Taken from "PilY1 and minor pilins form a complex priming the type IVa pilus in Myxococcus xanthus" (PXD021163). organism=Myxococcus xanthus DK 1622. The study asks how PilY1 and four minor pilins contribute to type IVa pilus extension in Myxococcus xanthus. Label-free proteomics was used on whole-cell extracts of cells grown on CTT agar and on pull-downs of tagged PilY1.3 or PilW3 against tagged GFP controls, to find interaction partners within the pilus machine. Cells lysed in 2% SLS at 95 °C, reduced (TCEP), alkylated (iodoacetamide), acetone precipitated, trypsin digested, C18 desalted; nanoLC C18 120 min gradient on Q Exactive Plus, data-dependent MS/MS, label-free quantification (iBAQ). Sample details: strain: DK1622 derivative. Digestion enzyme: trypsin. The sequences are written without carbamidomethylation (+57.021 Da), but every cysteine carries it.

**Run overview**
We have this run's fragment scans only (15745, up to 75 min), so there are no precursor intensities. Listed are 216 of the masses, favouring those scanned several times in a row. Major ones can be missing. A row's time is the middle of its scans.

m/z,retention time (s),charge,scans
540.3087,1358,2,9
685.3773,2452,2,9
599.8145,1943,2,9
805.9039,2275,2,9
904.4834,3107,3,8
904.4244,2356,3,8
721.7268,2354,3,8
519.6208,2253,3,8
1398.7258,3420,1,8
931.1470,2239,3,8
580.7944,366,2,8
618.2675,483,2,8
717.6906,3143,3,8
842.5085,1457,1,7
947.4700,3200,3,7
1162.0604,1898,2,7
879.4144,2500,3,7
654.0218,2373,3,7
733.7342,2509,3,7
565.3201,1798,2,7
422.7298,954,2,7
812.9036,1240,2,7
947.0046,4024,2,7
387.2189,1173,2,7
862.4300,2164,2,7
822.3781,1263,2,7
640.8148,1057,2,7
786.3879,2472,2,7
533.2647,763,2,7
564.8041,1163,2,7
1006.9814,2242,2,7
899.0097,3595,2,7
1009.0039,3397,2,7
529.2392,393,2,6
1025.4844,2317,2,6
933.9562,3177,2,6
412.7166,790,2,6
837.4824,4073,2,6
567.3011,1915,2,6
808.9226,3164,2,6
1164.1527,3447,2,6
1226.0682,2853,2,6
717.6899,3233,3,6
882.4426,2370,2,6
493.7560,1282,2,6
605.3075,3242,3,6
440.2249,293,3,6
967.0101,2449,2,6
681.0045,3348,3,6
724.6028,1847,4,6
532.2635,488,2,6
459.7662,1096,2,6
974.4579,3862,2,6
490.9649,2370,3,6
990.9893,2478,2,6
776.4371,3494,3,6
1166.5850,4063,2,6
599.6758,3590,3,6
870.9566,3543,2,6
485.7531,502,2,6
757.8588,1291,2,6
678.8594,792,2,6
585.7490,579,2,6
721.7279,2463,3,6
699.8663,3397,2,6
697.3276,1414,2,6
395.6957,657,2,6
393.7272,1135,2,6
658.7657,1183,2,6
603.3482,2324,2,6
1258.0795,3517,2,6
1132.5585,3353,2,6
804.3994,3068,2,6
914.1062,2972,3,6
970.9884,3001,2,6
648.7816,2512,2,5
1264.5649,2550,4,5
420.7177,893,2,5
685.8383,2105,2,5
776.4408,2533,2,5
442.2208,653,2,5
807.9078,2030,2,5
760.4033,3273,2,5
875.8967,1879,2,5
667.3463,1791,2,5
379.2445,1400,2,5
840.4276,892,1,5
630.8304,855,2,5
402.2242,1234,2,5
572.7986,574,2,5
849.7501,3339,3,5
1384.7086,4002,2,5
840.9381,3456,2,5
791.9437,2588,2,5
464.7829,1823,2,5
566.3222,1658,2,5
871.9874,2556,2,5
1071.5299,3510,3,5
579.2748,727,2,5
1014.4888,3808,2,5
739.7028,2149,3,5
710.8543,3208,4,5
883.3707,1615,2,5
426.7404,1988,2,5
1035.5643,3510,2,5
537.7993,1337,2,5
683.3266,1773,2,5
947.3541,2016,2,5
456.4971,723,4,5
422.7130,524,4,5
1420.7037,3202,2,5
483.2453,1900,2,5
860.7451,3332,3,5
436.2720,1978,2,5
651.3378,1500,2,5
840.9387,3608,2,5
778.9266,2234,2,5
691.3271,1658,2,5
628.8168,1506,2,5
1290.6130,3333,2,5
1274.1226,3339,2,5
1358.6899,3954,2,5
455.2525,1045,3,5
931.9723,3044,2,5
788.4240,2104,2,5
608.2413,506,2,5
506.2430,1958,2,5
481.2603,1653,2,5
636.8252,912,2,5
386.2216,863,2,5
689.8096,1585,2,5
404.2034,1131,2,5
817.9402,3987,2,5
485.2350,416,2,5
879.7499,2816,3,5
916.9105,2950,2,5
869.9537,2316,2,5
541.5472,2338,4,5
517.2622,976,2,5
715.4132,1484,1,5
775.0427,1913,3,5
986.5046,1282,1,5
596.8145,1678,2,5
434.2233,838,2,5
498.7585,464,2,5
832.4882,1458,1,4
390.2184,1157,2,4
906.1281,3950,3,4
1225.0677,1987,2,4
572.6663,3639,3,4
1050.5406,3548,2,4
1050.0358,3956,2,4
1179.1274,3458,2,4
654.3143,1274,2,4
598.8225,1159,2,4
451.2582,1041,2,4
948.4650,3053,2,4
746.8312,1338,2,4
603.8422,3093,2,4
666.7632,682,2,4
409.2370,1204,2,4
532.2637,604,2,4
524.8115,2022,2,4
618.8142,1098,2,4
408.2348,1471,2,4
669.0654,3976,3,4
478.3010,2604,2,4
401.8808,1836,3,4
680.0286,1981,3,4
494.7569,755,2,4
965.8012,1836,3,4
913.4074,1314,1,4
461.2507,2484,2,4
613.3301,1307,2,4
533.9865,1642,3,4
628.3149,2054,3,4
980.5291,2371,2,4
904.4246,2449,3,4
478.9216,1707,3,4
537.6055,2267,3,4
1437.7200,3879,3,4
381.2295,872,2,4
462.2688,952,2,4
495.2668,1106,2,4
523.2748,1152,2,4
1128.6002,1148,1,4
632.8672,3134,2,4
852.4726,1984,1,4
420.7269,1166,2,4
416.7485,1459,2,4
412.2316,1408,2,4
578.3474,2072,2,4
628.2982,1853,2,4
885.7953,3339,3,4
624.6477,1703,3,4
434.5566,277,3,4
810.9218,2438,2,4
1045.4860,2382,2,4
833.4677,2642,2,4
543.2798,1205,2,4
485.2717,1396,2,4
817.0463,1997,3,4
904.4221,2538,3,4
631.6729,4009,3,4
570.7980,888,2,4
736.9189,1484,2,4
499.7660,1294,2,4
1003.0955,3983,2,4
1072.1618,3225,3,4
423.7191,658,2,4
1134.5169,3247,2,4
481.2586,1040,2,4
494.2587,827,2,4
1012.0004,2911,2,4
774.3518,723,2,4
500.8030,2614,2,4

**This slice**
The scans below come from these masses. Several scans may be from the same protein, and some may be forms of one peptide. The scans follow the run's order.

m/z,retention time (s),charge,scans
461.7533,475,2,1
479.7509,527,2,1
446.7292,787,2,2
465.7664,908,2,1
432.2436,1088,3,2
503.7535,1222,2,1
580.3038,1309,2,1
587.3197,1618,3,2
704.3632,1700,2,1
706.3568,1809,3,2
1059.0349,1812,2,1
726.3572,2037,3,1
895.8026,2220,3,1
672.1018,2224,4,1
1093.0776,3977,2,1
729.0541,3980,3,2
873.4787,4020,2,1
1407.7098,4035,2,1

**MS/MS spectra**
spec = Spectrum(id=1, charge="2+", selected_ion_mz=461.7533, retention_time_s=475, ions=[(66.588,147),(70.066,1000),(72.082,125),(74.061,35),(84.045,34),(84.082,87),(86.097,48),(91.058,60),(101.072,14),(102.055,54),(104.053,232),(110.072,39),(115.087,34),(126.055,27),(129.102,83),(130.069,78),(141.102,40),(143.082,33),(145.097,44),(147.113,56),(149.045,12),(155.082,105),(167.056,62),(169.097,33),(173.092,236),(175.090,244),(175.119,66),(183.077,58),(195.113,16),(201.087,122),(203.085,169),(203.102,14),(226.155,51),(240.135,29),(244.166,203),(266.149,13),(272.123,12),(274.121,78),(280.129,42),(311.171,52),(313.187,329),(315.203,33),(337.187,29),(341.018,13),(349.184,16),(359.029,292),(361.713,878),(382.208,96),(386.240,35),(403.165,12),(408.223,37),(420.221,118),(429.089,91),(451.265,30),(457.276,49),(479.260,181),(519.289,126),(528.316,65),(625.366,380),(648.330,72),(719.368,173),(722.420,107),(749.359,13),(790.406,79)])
Match: EAPPAAAAPK
Est. probability: 99%
Assignments:
147.113  y_1
244.166  y_2
315.203  y_3
386.240  y_4
457.276  y_5
528.316  y_6
625.366  y_7
313.187  y_7++
722.420  y_8
361.713  y_8++
201.087  b_2
129.102  y_1-H2O
226.155  y_2-H2O
183.077  b_2-H2O
280.129  b_3-H2O
102.055  a_1
173.092  a_2
115.087  internal AA-CO
141.102  internal AP-CO
143.082  internal AA
169.097  internal AP
195.113  internal PP
240.135  internal PAA
266.149  internal APP
311.171  internal PAAA
337.187  internal APPA
382.208  internal PAAAA
408.223  internal PPAAA
479.260  internal PPAAAA
70.066  Imm-P
84.045  Imm-E-H2O
84.082  Imm-K-NH3

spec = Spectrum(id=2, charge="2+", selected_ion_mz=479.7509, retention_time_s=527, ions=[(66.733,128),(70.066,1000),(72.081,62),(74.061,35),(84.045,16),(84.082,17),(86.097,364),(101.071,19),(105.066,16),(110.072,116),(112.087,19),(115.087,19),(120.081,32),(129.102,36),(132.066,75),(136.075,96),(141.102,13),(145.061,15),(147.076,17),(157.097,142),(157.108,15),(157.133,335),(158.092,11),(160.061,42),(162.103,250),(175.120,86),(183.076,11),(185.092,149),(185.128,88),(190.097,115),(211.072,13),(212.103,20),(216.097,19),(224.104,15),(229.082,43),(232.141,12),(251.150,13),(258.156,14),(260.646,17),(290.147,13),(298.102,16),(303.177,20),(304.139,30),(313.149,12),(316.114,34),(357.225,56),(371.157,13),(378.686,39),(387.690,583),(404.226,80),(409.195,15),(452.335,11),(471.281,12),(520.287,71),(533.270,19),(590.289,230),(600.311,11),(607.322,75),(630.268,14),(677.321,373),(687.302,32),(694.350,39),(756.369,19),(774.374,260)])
Match: ALPSGETAGR
Est. probability: 99%
Assignments:
175.120  y_1
232.141  y_2
303.177  y_3
404.226  y_4
533.270  y_5
590.289  y_6
677.321  y_7
774.374  y_8
387.690  y_8++
185.128  b_2
157.108  y_1-H2O
158.092  y_1-NH3
756.369  y_8-H2O
378.686  y_8-H2O++
157.133  a_2
145.061  internal SG
157.097  internal PS-CO
185.092  internal PS
371.157  internal PSGE
70.066  Imm-P
74.061  Imm-T
84.045  Imm-E-H2O
86.097  Imm-L/I
112.087  Imm-R-NH3

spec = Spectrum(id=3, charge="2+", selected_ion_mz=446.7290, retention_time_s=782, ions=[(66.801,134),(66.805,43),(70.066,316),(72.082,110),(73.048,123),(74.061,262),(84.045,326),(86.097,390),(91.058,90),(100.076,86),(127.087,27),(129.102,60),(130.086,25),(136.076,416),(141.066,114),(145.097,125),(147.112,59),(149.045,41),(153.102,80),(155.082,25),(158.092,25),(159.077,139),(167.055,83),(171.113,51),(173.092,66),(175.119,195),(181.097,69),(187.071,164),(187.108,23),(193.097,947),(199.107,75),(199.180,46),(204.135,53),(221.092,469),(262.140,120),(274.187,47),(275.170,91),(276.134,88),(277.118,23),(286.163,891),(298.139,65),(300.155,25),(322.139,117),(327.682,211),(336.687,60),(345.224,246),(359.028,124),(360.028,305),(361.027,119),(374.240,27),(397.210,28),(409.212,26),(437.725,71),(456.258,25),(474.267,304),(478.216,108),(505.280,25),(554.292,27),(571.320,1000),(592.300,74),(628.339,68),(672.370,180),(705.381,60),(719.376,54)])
Match: GYTPEAVR
Est. probability: 99%
Assignments:
175.119  y_1
274.187  y_2
345.224  y_3
474.267  y_4
571.320  y_5
286.163  y_5++
672.370  y_6
336.687  y_6++
221.092  b_2
322.139  b_3
158.092  y_1-NH3
456.258  y_4-H2O
554.292  y_5-NH3
327.682  y_6-H2O++
409.212  y_7-H2O++
193.097  a_2
437.725  p-H2O++
171.113  internal AV
181.097  internal TP-H2O
199.107  internal TP
298.139  internal PEA
300.155  internal EAV
397.210  internal PEAV
70.066  Imm-P
72.082  Imm-V
74.061  Imm-T
84.045  Imm-E-H2O
136.076  Imm-Y

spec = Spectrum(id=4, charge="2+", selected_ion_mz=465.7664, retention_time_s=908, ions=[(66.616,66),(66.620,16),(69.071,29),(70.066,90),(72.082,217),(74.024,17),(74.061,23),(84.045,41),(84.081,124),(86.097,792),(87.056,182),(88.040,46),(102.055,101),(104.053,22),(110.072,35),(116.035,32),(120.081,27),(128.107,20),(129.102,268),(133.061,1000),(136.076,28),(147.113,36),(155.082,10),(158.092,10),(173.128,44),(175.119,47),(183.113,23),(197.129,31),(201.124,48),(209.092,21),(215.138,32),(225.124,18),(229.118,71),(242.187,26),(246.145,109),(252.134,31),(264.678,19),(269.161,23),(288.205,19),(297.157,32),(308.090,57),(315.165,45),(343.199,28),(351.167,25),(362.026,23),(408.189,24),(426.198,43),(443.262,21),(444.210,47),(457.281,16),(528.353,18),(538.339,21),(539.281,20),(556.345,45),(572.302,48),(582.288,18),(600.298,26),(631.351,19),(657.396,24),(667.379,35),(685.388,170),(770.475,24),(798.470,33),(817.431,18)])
Match: IKGGTVEIN
Est. probability: 99%
Assignments:
133.061  y_1
246.145  y_2
817.431  y_8
242.187  b_2
457.281  b_5
556.345  b_6
685.388  b_7
343.199  b_7++
798.470  b_8
116.035  y_1-NH3
229.118  y_2-NH3
538.339  b_6-H2O
667.379  b_7-H2O
528.353  a_6
657.396  a_7
770.475  a_8
173.128  internal TV-CO
183.113  internal TV-H2O
201.124  internal TV
315.165  internal GGTV
72.082  Imm-V
74.061  Imm-T
84.045  Imm-E-H2O
84.081  Imm-K-NH3
86.097  Imm-L/I
87.056  Imm-N
102.055  Imm-E

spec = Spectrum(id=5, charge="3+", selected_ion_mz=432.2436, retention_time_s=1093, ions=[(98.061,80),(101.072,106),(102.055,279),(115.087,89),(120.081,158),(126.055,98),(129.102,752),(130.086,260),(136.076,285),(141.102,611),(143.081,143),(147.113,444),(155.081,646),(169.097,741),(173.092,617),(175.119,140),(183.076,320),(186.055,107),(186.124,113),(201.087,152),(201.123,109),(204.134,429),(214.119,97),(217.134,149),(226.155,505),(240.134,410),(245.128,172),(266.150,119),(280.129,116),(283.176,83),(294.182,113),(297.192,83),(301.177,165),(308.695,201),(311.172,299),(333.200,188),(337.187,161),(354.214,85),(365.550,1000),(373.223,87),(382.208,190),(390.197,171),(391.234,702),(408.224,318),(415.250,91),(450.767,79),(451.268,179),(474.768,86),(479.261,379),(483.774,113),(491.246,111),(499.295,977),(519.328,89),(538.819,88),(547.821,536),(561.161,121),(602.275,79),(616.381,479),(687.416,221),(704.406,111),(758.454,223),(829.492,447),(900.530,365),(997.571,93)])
Compared with scan 1, this peptide measures about 372.22 Da heavier. Shared peaks include that scan's b_2 and y_1. Shifted by that mass: that scan's y_2 to 616.381 (y_5 here), y_3 to 687.416 (y_6 here), y_4 to 758.454 (y_7 here), y_5 to 829.492 (y_8 here), y_6 to 900.530 (y_9 here).
Match: EAPPAAAAPKPFK
Est. probability: 99%
Assignments:
147.113  y_1
294.182  y_2
391.234  y_3
519.328  y_4
616.381  y_5
308.695  y_5++
687.416  y_6
758.454  y_7
829.492  y_8
415.250  y_8++
900.530  y_9
450.767  y_9++
499.295  y_10++
333.200  y_10+++
547.821  y_11++
365.550  y_11+++
201.087  b_2
129.102  y_1-H2O
130.086  y_1-NH3
373.223  y_3-H2O
183.076  b_2-H2O
280.129  b_3-H2O
102.055  a_1
173.092  a_2
115.087  internal AA-CO
141.102  internal AP-CO
143.081  internal AA
169.097  internal AP
214.119  internal AAA
217.134  internal PF-CO
226.155  internal PK
240.134  internal PAA
245.128  internal PF
266.150  internal APP
297.192  internal APK
311.172  internal PAAA
337.187  internal APPA
382.208  internal PAAAA
408.224  internal PPAAA
479.261  internal PPAAAA
120.081  Imm-F

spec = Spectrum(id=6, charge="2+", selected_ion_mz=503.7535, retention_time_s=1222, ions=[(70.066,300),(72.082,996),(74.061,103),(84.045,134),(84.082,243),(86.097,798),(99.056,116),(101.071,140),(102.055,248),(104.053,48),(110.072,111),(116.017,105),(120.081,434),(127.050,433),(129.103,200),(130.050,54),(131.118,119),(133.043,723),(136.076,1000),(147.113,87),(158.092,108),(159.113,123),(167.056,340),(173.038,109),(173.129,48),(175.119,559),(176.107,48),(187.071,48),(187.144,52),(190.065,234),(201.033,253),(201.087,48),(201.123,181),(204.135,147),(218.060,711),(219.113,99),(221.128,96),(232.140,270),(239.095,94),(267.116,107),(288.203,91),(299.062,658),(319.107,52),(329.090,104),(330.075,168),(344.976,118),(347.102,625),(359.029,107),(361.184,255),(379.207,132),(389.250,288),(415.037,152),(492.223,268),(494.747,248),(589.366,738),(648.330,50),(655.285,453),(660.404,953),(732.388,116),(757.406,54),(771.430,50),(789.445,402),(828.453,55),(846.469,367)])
Match: CGEASITLR
Est. probability: 99%
Assignments:
175.119  y_1
288.203  y_2
389.250  y_3
589.366  y_5
660.404  y_6
789.445  y_7
846.469  y_8
218.060  b_2
347.102  b_3
158.092  y_1-NH3
771.430  y_7-H2O
828.453  y_8-H2O
329.090  b_3-H2O
133.043  a_1
190.065  a_2
319.107  a_3
494.747  p-H2O++
173.129  internal SI-CO
187.071  internal GE
201.087  internal EA
201.123  internal SI
74.061  Imm-T
84.045  Imm-E-H2O
86.097  Imm-L/I
102.055  Imm-E

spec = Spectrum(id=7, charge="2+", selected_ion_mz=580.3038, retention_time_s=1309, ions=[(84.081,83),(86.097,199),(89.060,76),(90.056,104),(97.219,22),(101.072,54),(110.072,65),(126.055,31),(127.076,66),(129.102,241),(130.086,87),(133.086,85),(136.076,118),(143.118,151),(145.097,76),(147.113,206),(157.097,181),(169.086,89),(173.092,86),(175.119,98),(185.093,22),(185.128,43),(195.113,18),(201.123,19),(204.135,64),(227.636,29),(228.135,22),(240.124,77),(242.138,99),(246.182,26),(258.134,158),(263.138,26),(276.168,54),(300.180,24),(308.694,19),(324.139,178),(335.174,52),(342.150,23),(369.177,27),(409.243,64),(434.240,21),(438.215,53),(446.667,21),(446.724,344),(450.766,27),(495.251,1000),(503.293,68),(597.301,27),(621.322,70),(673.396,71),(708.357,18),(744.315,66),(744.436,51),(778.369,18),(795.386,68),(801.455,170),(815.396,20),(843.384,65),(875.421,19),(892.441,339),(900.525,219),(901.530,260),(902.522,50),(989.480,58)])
Match: GLPPSSPDYVK
Est. probability: 99%
Assignments:
147.113  y_1
246.182  y_2
409.243  y_3
621.322  y_5
708.357  y_6
795.386  y_7
892.441  y_8
446.724  y_8++
989.480  y_9
495.251  y_9++
129.102  y_1-H2O
130.086  y_1-NH3
778.369  y_7-NH3
875.421  y_8-NH3
438.215  y_8-NH3++
434.240  b_5-H2O
143.118  a_2
157.097  internal PS-CO
185.093  internal PS
195.113  internal PP
263.138  internal YV
369.177  internal PPSS
84.081  Imm-K-NH3
86.097  Imm-L/I
136.076  Imm-Y

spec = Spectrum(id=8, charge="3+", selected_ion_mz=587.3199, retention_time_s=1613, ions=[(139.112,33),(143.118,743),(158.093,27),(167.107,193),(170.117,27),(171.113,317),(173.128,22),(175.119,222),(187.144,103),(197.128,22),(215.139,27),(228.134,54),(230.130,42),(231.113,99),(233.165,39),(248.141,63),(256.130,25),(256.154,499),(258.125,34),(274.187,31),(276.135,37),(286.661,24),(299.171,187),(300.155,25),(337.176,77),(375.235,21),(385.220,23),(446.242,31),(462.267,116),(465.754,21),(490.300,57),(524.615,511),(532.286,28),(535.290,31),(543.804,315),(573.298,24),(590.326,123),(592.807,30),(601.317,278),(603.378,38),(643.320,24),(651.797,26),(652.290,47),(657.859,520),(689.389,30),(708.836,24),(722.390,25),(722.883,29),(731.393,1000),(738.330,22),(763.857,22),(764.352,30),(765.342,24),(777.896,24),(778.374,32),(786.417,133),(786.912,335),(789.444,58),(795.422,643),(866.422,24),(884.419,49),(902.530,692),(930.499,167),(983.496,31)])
Match: AVQFIDRPGSVQSTVR
Est. probability: 99%
Assignments:
175.119  y_1
274.187  y_2
375.235  y_3
462.267  y_4
590.326  y_5
689.389  y_6
930.499  y_9
465.754  y_9++
543.804  y_10++
601.317  y_11++
657.859  y_12++
731.393  y_13++
795.422  y_14++
171.113  b_2
299.171  b_3
446.242  b_4
158.093  y_1-NH3
573.298  y_5-NH3
286.661  y_5-H2O++
535.290  y_10-NH3++
592.807  y_11-NH3++
722.390  y_13-H2O++
722.883  y_13-NH3++
786.417  y_14-H2O++
786.912  y_14-NH3++
143.118  a_2
228.134  internal VQ
248.141  internal QF-CO
276.135  internal QF
385.220  internal IDR
532.286  internal FIDR

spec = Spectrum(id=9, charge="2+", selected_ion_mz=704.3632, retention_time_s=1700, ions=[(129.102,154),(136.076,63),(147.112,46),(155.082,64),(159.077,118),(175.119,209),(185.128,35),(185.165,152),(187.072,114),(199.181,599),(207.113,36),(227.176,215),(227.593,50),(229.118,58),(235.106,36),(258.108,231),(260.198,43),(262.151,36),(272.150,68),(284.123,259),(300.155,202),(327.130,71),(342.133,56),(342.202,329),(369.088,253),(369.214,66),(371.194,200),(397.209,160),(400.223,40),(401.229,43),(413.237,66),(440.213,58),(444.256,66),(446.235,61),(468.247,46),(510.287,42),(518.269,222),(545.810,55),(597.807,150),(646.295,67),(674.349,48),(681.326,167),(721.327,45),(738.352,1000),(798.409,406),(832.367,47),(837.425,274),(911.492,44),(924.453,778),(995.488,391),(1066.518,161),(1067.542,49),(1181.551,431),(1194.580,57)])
Match: LLDAASVGYGAQSR
Est. probability: 99%
Assignments:
175.119  y_1
262.151  y_2
518.269  y_5
681.326  y_6
738.352  y_7
837.425  y_8
924.453  y_9
995.488  y_10
1066.518  y_11
1181.551  y_12
227.176  b_2
342.202  b_3
413.237  b_4
721.327  y_7-NH3
199.181  a_2
159.077  internal AS
187.072  internal DA
229.118  internal LD
258.108  internal DAA
300.155  internal LDA
371.194  internal LDAA
136.076  Imm-Y

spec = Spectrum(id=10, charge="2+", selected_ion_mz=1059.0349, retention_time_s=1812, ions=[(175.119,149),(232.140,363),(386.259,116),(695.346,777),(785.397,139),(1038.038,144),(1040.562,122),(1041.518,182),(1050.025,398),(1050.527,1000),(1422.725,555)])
Match: RGPPTADSYVALSPGTSVEGR
Est. probability: 60%
Assignments:
175.119  y_1
232.140  y_2
1422.725  y_14
695.346  b_7
1050.025  p-H2O++
1050.527  p-NH3++

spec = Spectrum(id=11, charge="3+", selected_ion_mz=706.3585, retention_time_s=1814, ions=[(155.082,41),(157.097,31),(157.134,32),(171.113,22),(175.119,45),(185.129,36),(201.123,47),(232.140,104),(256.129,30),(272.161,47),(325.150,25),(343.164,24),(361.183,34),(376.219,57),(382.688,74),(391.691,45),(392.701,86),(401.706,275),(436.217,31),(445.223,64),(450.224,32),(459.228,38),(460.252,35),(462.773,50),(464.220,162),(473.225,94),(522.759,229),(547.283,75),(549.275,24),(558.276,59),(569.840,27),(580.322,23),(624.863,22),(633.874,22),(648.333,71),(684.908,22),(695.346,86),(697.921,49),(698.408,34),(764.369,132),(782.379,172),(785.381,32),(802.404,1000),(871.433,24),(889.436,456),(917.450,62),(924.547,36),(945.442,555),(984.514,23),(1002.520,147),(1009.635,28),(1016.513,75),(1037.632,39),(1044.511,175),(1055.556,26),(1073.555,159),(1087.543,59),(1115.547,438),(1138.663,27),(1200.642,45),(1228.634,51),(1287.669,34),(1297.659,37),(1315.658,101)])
Match: RGPPTADSYVALSPGTSVEGR
Est. probability: 99%
Assignments:
175.119  y_1
232.140  y_2
361.183  y_3
460.252  y_4
547.283  y_5
648.333  y_6
802.404  y_8
401.706  y_8++
889.436  y_9
445.223  y_9++
1002.520  y_10
1073.555  y_11
580.322  b_6
695.346  b_7
782.379  b_8
391.691  b_8++
945.442  b_9
473.225  b_9++
1044.511  b_10
522.759  b_10++
1115.547  b_11
558.276  b_11++
1228.634  b_12
1315.658  b_13
785.381  y_8-NH3
392.701  y_8-H2O++
871.433  y_9-H2O
436.217  y_9-H2O++
984.514  y_10-H2O
1055.556  y_11-H2O
764.369  b_8-H2O
382.688  b_8-H2O++
464.220  b_9-H2O++
549.275  b_11-H2O++
1297.659  b_13-H2O
917.450  a_9
1016.513  a_10
1200.642  a_12
1287.669  a_13
155.082  internal GP
157.134  internal AL-CO
171.113  internal VA
185.129  internal AL
201.123  internal LS
256.129  internal PGT
272.161  internal ALS
343.164  internal SPGT

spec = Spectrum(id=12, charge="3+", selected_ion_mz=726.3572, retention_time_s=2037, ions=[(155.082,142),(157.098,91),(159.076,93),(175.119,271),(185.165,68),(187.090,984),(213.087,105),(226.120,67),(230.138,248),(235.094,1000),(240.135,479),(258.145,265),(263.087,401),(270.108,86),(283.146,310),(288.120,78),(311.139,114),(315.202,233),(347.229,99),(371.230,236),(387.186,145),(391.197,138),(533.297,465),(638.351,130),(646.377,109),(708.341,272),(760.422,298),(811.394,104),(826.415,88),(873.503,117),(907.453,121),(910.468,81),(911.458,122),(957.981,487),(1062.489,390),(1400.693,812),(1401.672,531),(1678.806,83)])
Match: MMTGVEKPDEGELNIGETVK
Est. probability: 90%
Assignments:
347.229  y_3
533.297  y_5
646.377  y_6
760.422  y_7
873.503  y_8
1400.693  y_13
907.453  y_17++
957.981  y_18++
263.087  b_2
258.145  y_5-H2O++
235.094  a_2
157.098  internal GV
159.076  internal TG
213.087  internal PD
270.108  internal GET-H2O
288.120  internal GET
387.186  internal TGVE

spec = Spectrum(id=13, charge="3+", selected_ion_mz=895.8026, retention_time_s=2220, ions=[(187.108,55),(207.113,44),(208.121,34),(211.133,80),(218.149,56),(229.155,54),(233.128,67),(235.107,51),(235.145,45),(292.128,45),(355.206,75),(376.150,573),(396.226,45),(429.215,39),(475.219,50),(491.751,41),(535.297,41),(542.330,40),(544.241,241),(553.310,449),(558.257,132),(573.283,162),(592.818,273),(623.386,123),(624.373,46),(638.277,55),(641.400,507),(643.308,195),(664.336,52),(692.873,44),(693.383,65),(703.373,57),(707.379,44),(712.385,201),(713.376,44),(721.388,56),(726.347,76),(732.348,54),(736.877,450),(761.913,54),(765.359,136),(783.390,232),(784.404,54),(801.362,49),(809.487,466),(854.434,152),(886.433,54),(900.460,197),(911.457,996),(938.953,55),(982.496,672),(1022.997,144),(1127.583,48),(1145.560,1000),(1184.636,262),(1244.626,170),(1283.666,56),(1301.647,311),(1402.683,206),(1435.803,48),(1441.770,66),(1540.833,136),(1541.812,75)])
Match: KVLNSVPAPYDVTGVYAGATEPTHAK
Est. probability: 99%
Assignments:
218.149  y_2
355.206  y_3
553.310  y_5
783.390  y_7
854.434  y_8
911.457  y_9
982.496  y_10
491.751  y_10++
1145.560  y_11
573.283  y_11++
1244.626  y_12
1301.647  y_13
1402.683  y_14
938.953  y_18++
1022.997  y_20++
542.330  b_5
641.400  b_6
809.487  b_8
535.297  b_10++
1184.636  b_11
592.818  b_11++
692.873  b_13++
1441.770  b_14
721.388  b_14++
1540.833  b_15
664.336  y_6-H2O
623.386  b_6-H2O
624.373  b_6-NH3
712.385  b_14-H2O++
761.913  b_15-H2O++
187.108  internal SV
207.113  internal YA-CO
235.107  internal YA
292.128  internal YAG
376.150  internal PYD
429.215  internal PAPY
475.219  internal PYDV
544.241  internal PAPYD
643.308  internal PAPYDV

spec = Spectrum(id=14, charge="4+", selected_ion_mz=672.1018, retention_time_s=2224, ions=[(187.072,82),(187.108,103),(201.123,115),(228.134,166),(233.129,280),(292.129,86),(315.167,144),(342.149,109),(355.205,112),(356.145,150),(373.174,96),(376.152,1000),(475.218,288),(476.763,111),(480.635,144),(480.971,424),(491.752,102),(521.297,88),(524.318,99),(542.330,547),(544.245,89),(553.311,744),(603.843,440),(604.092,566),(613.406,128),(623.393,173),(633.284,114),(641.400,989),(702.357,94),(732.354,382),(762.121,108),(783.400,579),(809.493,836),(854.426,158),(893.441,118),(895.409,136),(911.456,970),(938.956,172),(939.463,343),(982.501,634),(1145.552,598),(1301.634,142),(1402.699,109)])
Same neutral mass as scan 13, in a different charge state and at about the same time. Recurring here: that scan's y_8, y_9, y_10, y_10++, y_11, y_13, y_14 and y_18++.
Match: KVLNSVPAPYDVTGVYAGATEPTHAK
Est. probability: 90%
Assignments:
355.205  y_3
553.311  y_5
783.400  y_7
854.426  y_8
911.456  y_9
982.501  y_10
491.752  y_10++
1145.552  y_11
1301.634  y_13
1402.699  y_14
938.956  y_18++
542.330  b_5
641.400  b_6
809.493  b_8
201.123  y_2-NH3
893.441  y_9-H2O
524.318  b_5-H2O
623.393  b_6-H2O
613.406  a_6
187.108  internal SV
228.134  internal LN
292.129  internal YAG
315.167  internal LNS
373.174  internal DVTG
376.152  internal PYD
475.218  internal PYDV
633.284  internal PYDVTG
939.463  y_18++ isotope

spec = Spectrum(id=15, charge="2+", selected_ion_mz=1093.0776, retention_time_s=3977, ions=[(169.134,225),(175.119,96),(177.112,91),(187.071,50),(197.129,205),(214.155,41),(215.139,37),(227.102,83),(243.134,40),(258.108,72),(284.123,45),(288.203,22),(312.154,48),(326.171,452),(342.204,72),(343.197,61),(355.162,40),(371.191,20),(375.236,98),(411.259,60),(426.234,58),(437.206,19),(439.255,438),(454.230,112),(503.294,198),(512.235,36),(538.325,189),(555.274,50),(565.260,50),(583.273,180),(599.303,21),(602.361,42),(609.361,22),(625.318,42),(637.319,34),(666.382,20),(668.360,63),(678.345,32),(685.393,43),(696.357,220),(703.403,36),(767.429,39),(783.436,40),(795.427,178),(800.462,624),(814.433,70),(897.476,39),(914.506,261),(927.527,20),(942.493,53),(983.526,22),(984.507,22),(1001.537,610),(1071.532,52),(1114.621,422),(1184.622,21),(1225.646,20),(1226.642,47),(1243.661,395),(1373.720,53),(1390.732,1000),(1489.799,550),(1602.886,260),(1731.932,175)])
Match: AGEPVELVFELSNPTVQSLR
Est. probability: 99%
Assignments:
175.119  y_1
288.203  y_2
375.236  y_3
503.294  y_4
602.361  y_5
703.403  y_6
800.462  y_7
914.506  y_8
1001.537  y_9
1114.621  y_10
1243.661  y_11
1390.732  y_12
1489.799  y_13
1602.886  y_14
1731.932  y_15
258.108  b_3
355.162  b_4
454.230  b_5
583.273  b_6
696.357  b_7
795.427  b_8
942.493  b_9
1071.532  b_10
1184.622  b_11
685.393  y_6-H2O
783.436  y_7-NH3
897.476  y_8-NH3
983.526  y_9-H2O
984.507  y_9-NH3
1225.646  y_11-H2O
1226.642  y_11-NH3
565.260  b_6-H2O
678.345  b_7-H2O
426.234  a_5
555.274  a_6
668.360  a_7
767.429  a_8
169.134  internal PV-CO
187.071  internal GE
197.129  internal PV
215.139  internal EL-CO
227.102  internal EP
243.134  internal EL
284.123  internal GEP
326.171  internal EPV
342.204  internal VEL
439.255  internal PVEL
538.325  internal PVELV

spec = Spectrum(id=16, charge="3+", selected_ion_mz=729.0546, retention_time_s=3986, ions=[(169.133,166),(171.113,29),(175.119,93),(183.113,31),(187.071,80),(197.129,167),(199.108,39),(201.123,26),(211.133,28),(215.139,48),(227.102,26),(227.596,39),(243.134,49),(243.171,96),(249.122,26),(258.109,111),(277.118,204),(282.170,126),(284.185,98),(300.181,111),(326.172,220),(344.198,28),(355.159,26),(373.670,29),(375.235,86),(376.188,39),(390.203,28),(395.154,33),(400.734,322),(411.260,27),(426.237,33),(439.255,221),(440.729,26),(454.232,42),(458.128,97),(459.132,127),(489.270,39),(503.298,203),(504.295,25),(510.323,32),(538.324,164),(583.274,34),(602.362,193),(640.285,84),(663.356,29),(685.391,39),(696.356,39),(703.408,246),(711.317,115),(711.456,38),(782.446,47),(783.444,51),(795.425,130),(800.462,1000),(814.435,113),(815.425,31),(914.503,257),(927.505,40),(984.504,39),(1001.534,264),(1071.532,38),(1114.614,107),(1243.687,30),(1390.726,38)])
The same neutral mass as scan 15, in a different charge state and at about the same time. Shared peaks include scan 15's y_4, y_5, y_6, y_7, y_8, y_9, y_10 and y_12.
Match: AGEPVELVFELSNPTVQSLR
Est. probability: 99%
Assignments:
175.119  y_1
375.235  y_3
503.298  y_4
602.362  y_5
703.408  y_6
800.462  y_7
400.734  y_7++
914.503  y_8
1001.534  y_9
1114.614  y_10
1390.726  y_12
258.109  b_3
355.159  b_4
454.232  b_5
583.274  b_6
696.356  b_7
795.425  b_8
1071.532  b_10
685.391  y_6-H2O
782.446  y_7-H2O
783.444  y_7-NH3
984.504  y_9-NH3
426.237  a_5
169.133  internal PV-CO
171.113  internal PT-CO
183.113  internal LS-H2O
187.071  internal GE
197.129  internal PV
199.108  internal PT
201.123  internal LS
215.139  internal EL-CO
227.102  internal EP
243.134  internal EL
249.122  internal FE-CO
277.118  internal FE
326.172  internal EPV
376.188  internal VFE
390.203  internal FEL
439.255  internal PVEL
489.270  internal ELVF
538.324  internal PVELV

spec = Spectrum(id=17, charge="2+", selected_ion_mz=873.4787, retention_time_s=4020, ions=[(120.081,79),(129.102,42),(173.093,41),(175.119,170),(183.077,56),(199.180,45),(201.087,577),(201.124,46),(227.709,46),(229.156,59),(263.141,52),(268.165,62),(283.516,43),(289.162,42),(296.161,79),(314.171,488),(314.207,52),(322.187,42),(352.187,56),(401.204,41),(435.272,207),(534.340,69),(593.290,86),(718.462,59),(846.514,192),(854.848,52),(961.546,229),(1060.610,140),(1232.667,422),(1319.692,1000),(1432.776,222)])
Match: EALLSGDVDQALVLFR
Est. probability: 99%
Assignments:
175.119  y_1
322.187  y_2
435.272  y_3
534.340  y_4
718.462  y_6
846.514  y_7
961.546  y_8
1060.610  y_9
1232.667  y_11
1319.692  y_12
1432.776  y_13
201.087  b_2
314.171  b_3
183.077  b_2-H2O
296.161  b_3-H2O
173.093  a_2
201.124  internal LS
314.207  internal LLS
120.081  Imm-F

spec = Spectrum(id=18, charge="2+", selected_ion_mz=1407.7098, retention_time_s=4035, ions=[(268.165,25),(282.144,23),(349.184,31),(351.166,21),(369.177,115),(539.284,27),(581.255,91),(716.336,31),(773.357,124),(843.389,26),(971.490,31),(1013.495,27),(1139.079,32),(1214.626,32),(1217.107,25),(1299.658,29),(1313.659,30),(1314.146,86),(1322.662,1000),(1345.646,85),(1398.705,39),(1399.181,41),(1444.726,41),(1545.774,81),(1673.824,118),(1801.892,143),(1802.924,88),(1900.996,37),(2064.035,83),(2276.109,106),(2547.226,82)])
Relative to scan 7, this peptide measures about 1654.81 Da heavier. Shifted by that mass: that scan's y_1 to 1801.892 (y_16 here), y_2 to 1900.996 (y_17 here), y_3 to 2064.035 (y_18 here), y_5 to 2276.109 (y_20 here), y_8 to 2547.226 (y_23 here).
Match: GLPPSSPDYVKQTVMNTLLGGYFSSR
Est. probability: 99%
Assignments:
349.184  y_3
716.336  y_6
773.357  y_7
1214.626  y_11
1345.646  y_12
1444.726  y_13
1545.774  y_14
1673.824  y_15
1801.892  y_16
1900.996  y_17
2064.035  y_18
2276.109  y_20
2547.226  y_23
1322.662  y_24++
268.165  b_3
539.284  b_6
1013.495  b_10
1217.107  y_22-NH3++
1313.659  y_24-H2O++
1314.146  y_24-NH3++
1398.705  p-H2O++
1399.181  p-NH3++
282.144  internal PPS
369.177  internal PPSS
581.255  internal PPSSPD

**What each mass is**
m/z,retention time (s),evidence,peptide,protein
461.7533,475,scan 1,EAPPAAAAPK,"Peptidase, M16 (Pitrilysin) family (Q1DBU7)"
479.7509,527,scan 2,ALPSGETAGR,Tetratricopeptide repeat protein (Q1DE92)
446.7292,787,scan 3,GYTPEAVR,"Peptidase, M16 (Pitrilysin) family (Q1DBU7)"
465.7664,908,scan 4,IKGGTVEIN,DUF6484 domain-containing protein (Q1DFK9)
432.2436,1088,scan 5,EAPPAAAAPKPFK,"Peptidase, M16 (Pitrilysin) family (Q1DBU7)"
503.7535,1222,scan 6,CGEASITLR,DUF6484 domain-containing protein (Q1DFK9)
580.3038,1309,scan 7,GLPPSSPDYVK,"Peptidase, M16 (Pitrilysin) family (Q1DBU7)"
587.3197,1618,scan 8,AVQFIDRPGSVQSTVR,"Peptidase, M16 (Pitrilysin) family (Q1DBU7)"
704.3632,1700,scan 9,LLDAASVGYGAQSR,tatC
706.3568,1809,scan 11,RGPPTADSYVALSPGTSVEGR,Extracellular protease domain protein (Q1CY62)
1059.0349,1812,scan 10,RGPPTADSYVALSPGTSVEGR (uncertain),"Extracellular protease domain protein (Q1CY62), if the peptide is right"
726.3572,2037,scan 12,MMTGVEKPDEGELNIGETVK,mac1
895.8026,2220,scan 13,KVLNSVPAPYDVTGVYAGATEPTHAK,LarA-like N-terminal domain-containing protein (Q1DC42)
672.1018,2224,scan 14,KVLNSVPAPYDVTGVYAGATEPTHAK,LarA-like N-terminal domain-containing protein (Q1DC42)
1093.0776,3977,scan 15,AGEPVELVFELSNPTVQSLR,Extracellular protease domain protein (Q1CY62)
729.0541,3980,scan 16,AGEPVELVFELSNPTVQSLR,Extracellular protease domain protein (Q1CY62)
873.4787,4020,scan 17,EALLSGDVDQALVLFR,Tetratricopeptide repeat protein (Q1DE92)
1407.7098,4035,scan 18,GLPPSSPDYVKQTVMNTLLGGYFSSR,"Peptidase, M16 (Pitrilysin) family (Q1DBU7)"

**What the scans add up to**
- Scans 1, 3, 5, 7, 8 and 18: 6 peptides of Peptidase, M16 (Pitrilysin) family (MXAN_1624, Q1DBU7). These scans cover residues 37-49, 215-222, 276-291 and 296-321 of its 473 residues.
- Scans 2 and 17: 2 peptides of Tetratricopeptide repeat protein (MXAN_0765, Q1DE92). These scans cover residues 79-88 and 184-199 of its 259 residues.
- Scans 4 and 6: 2 peptides of DUF6484 domain-containing protein (MXAN_0284, Q1DFK9). These scans cover residues 136-144 and 166-174 of its 174 residues.
- Scans 11, 15 and 16: 2 peptides of Extracellular protease domain protein (MXAN_6539, Q1CY62). These scans cover residues 58-77 and 111-131 of its 187 residues. Scan 10 may belong here too.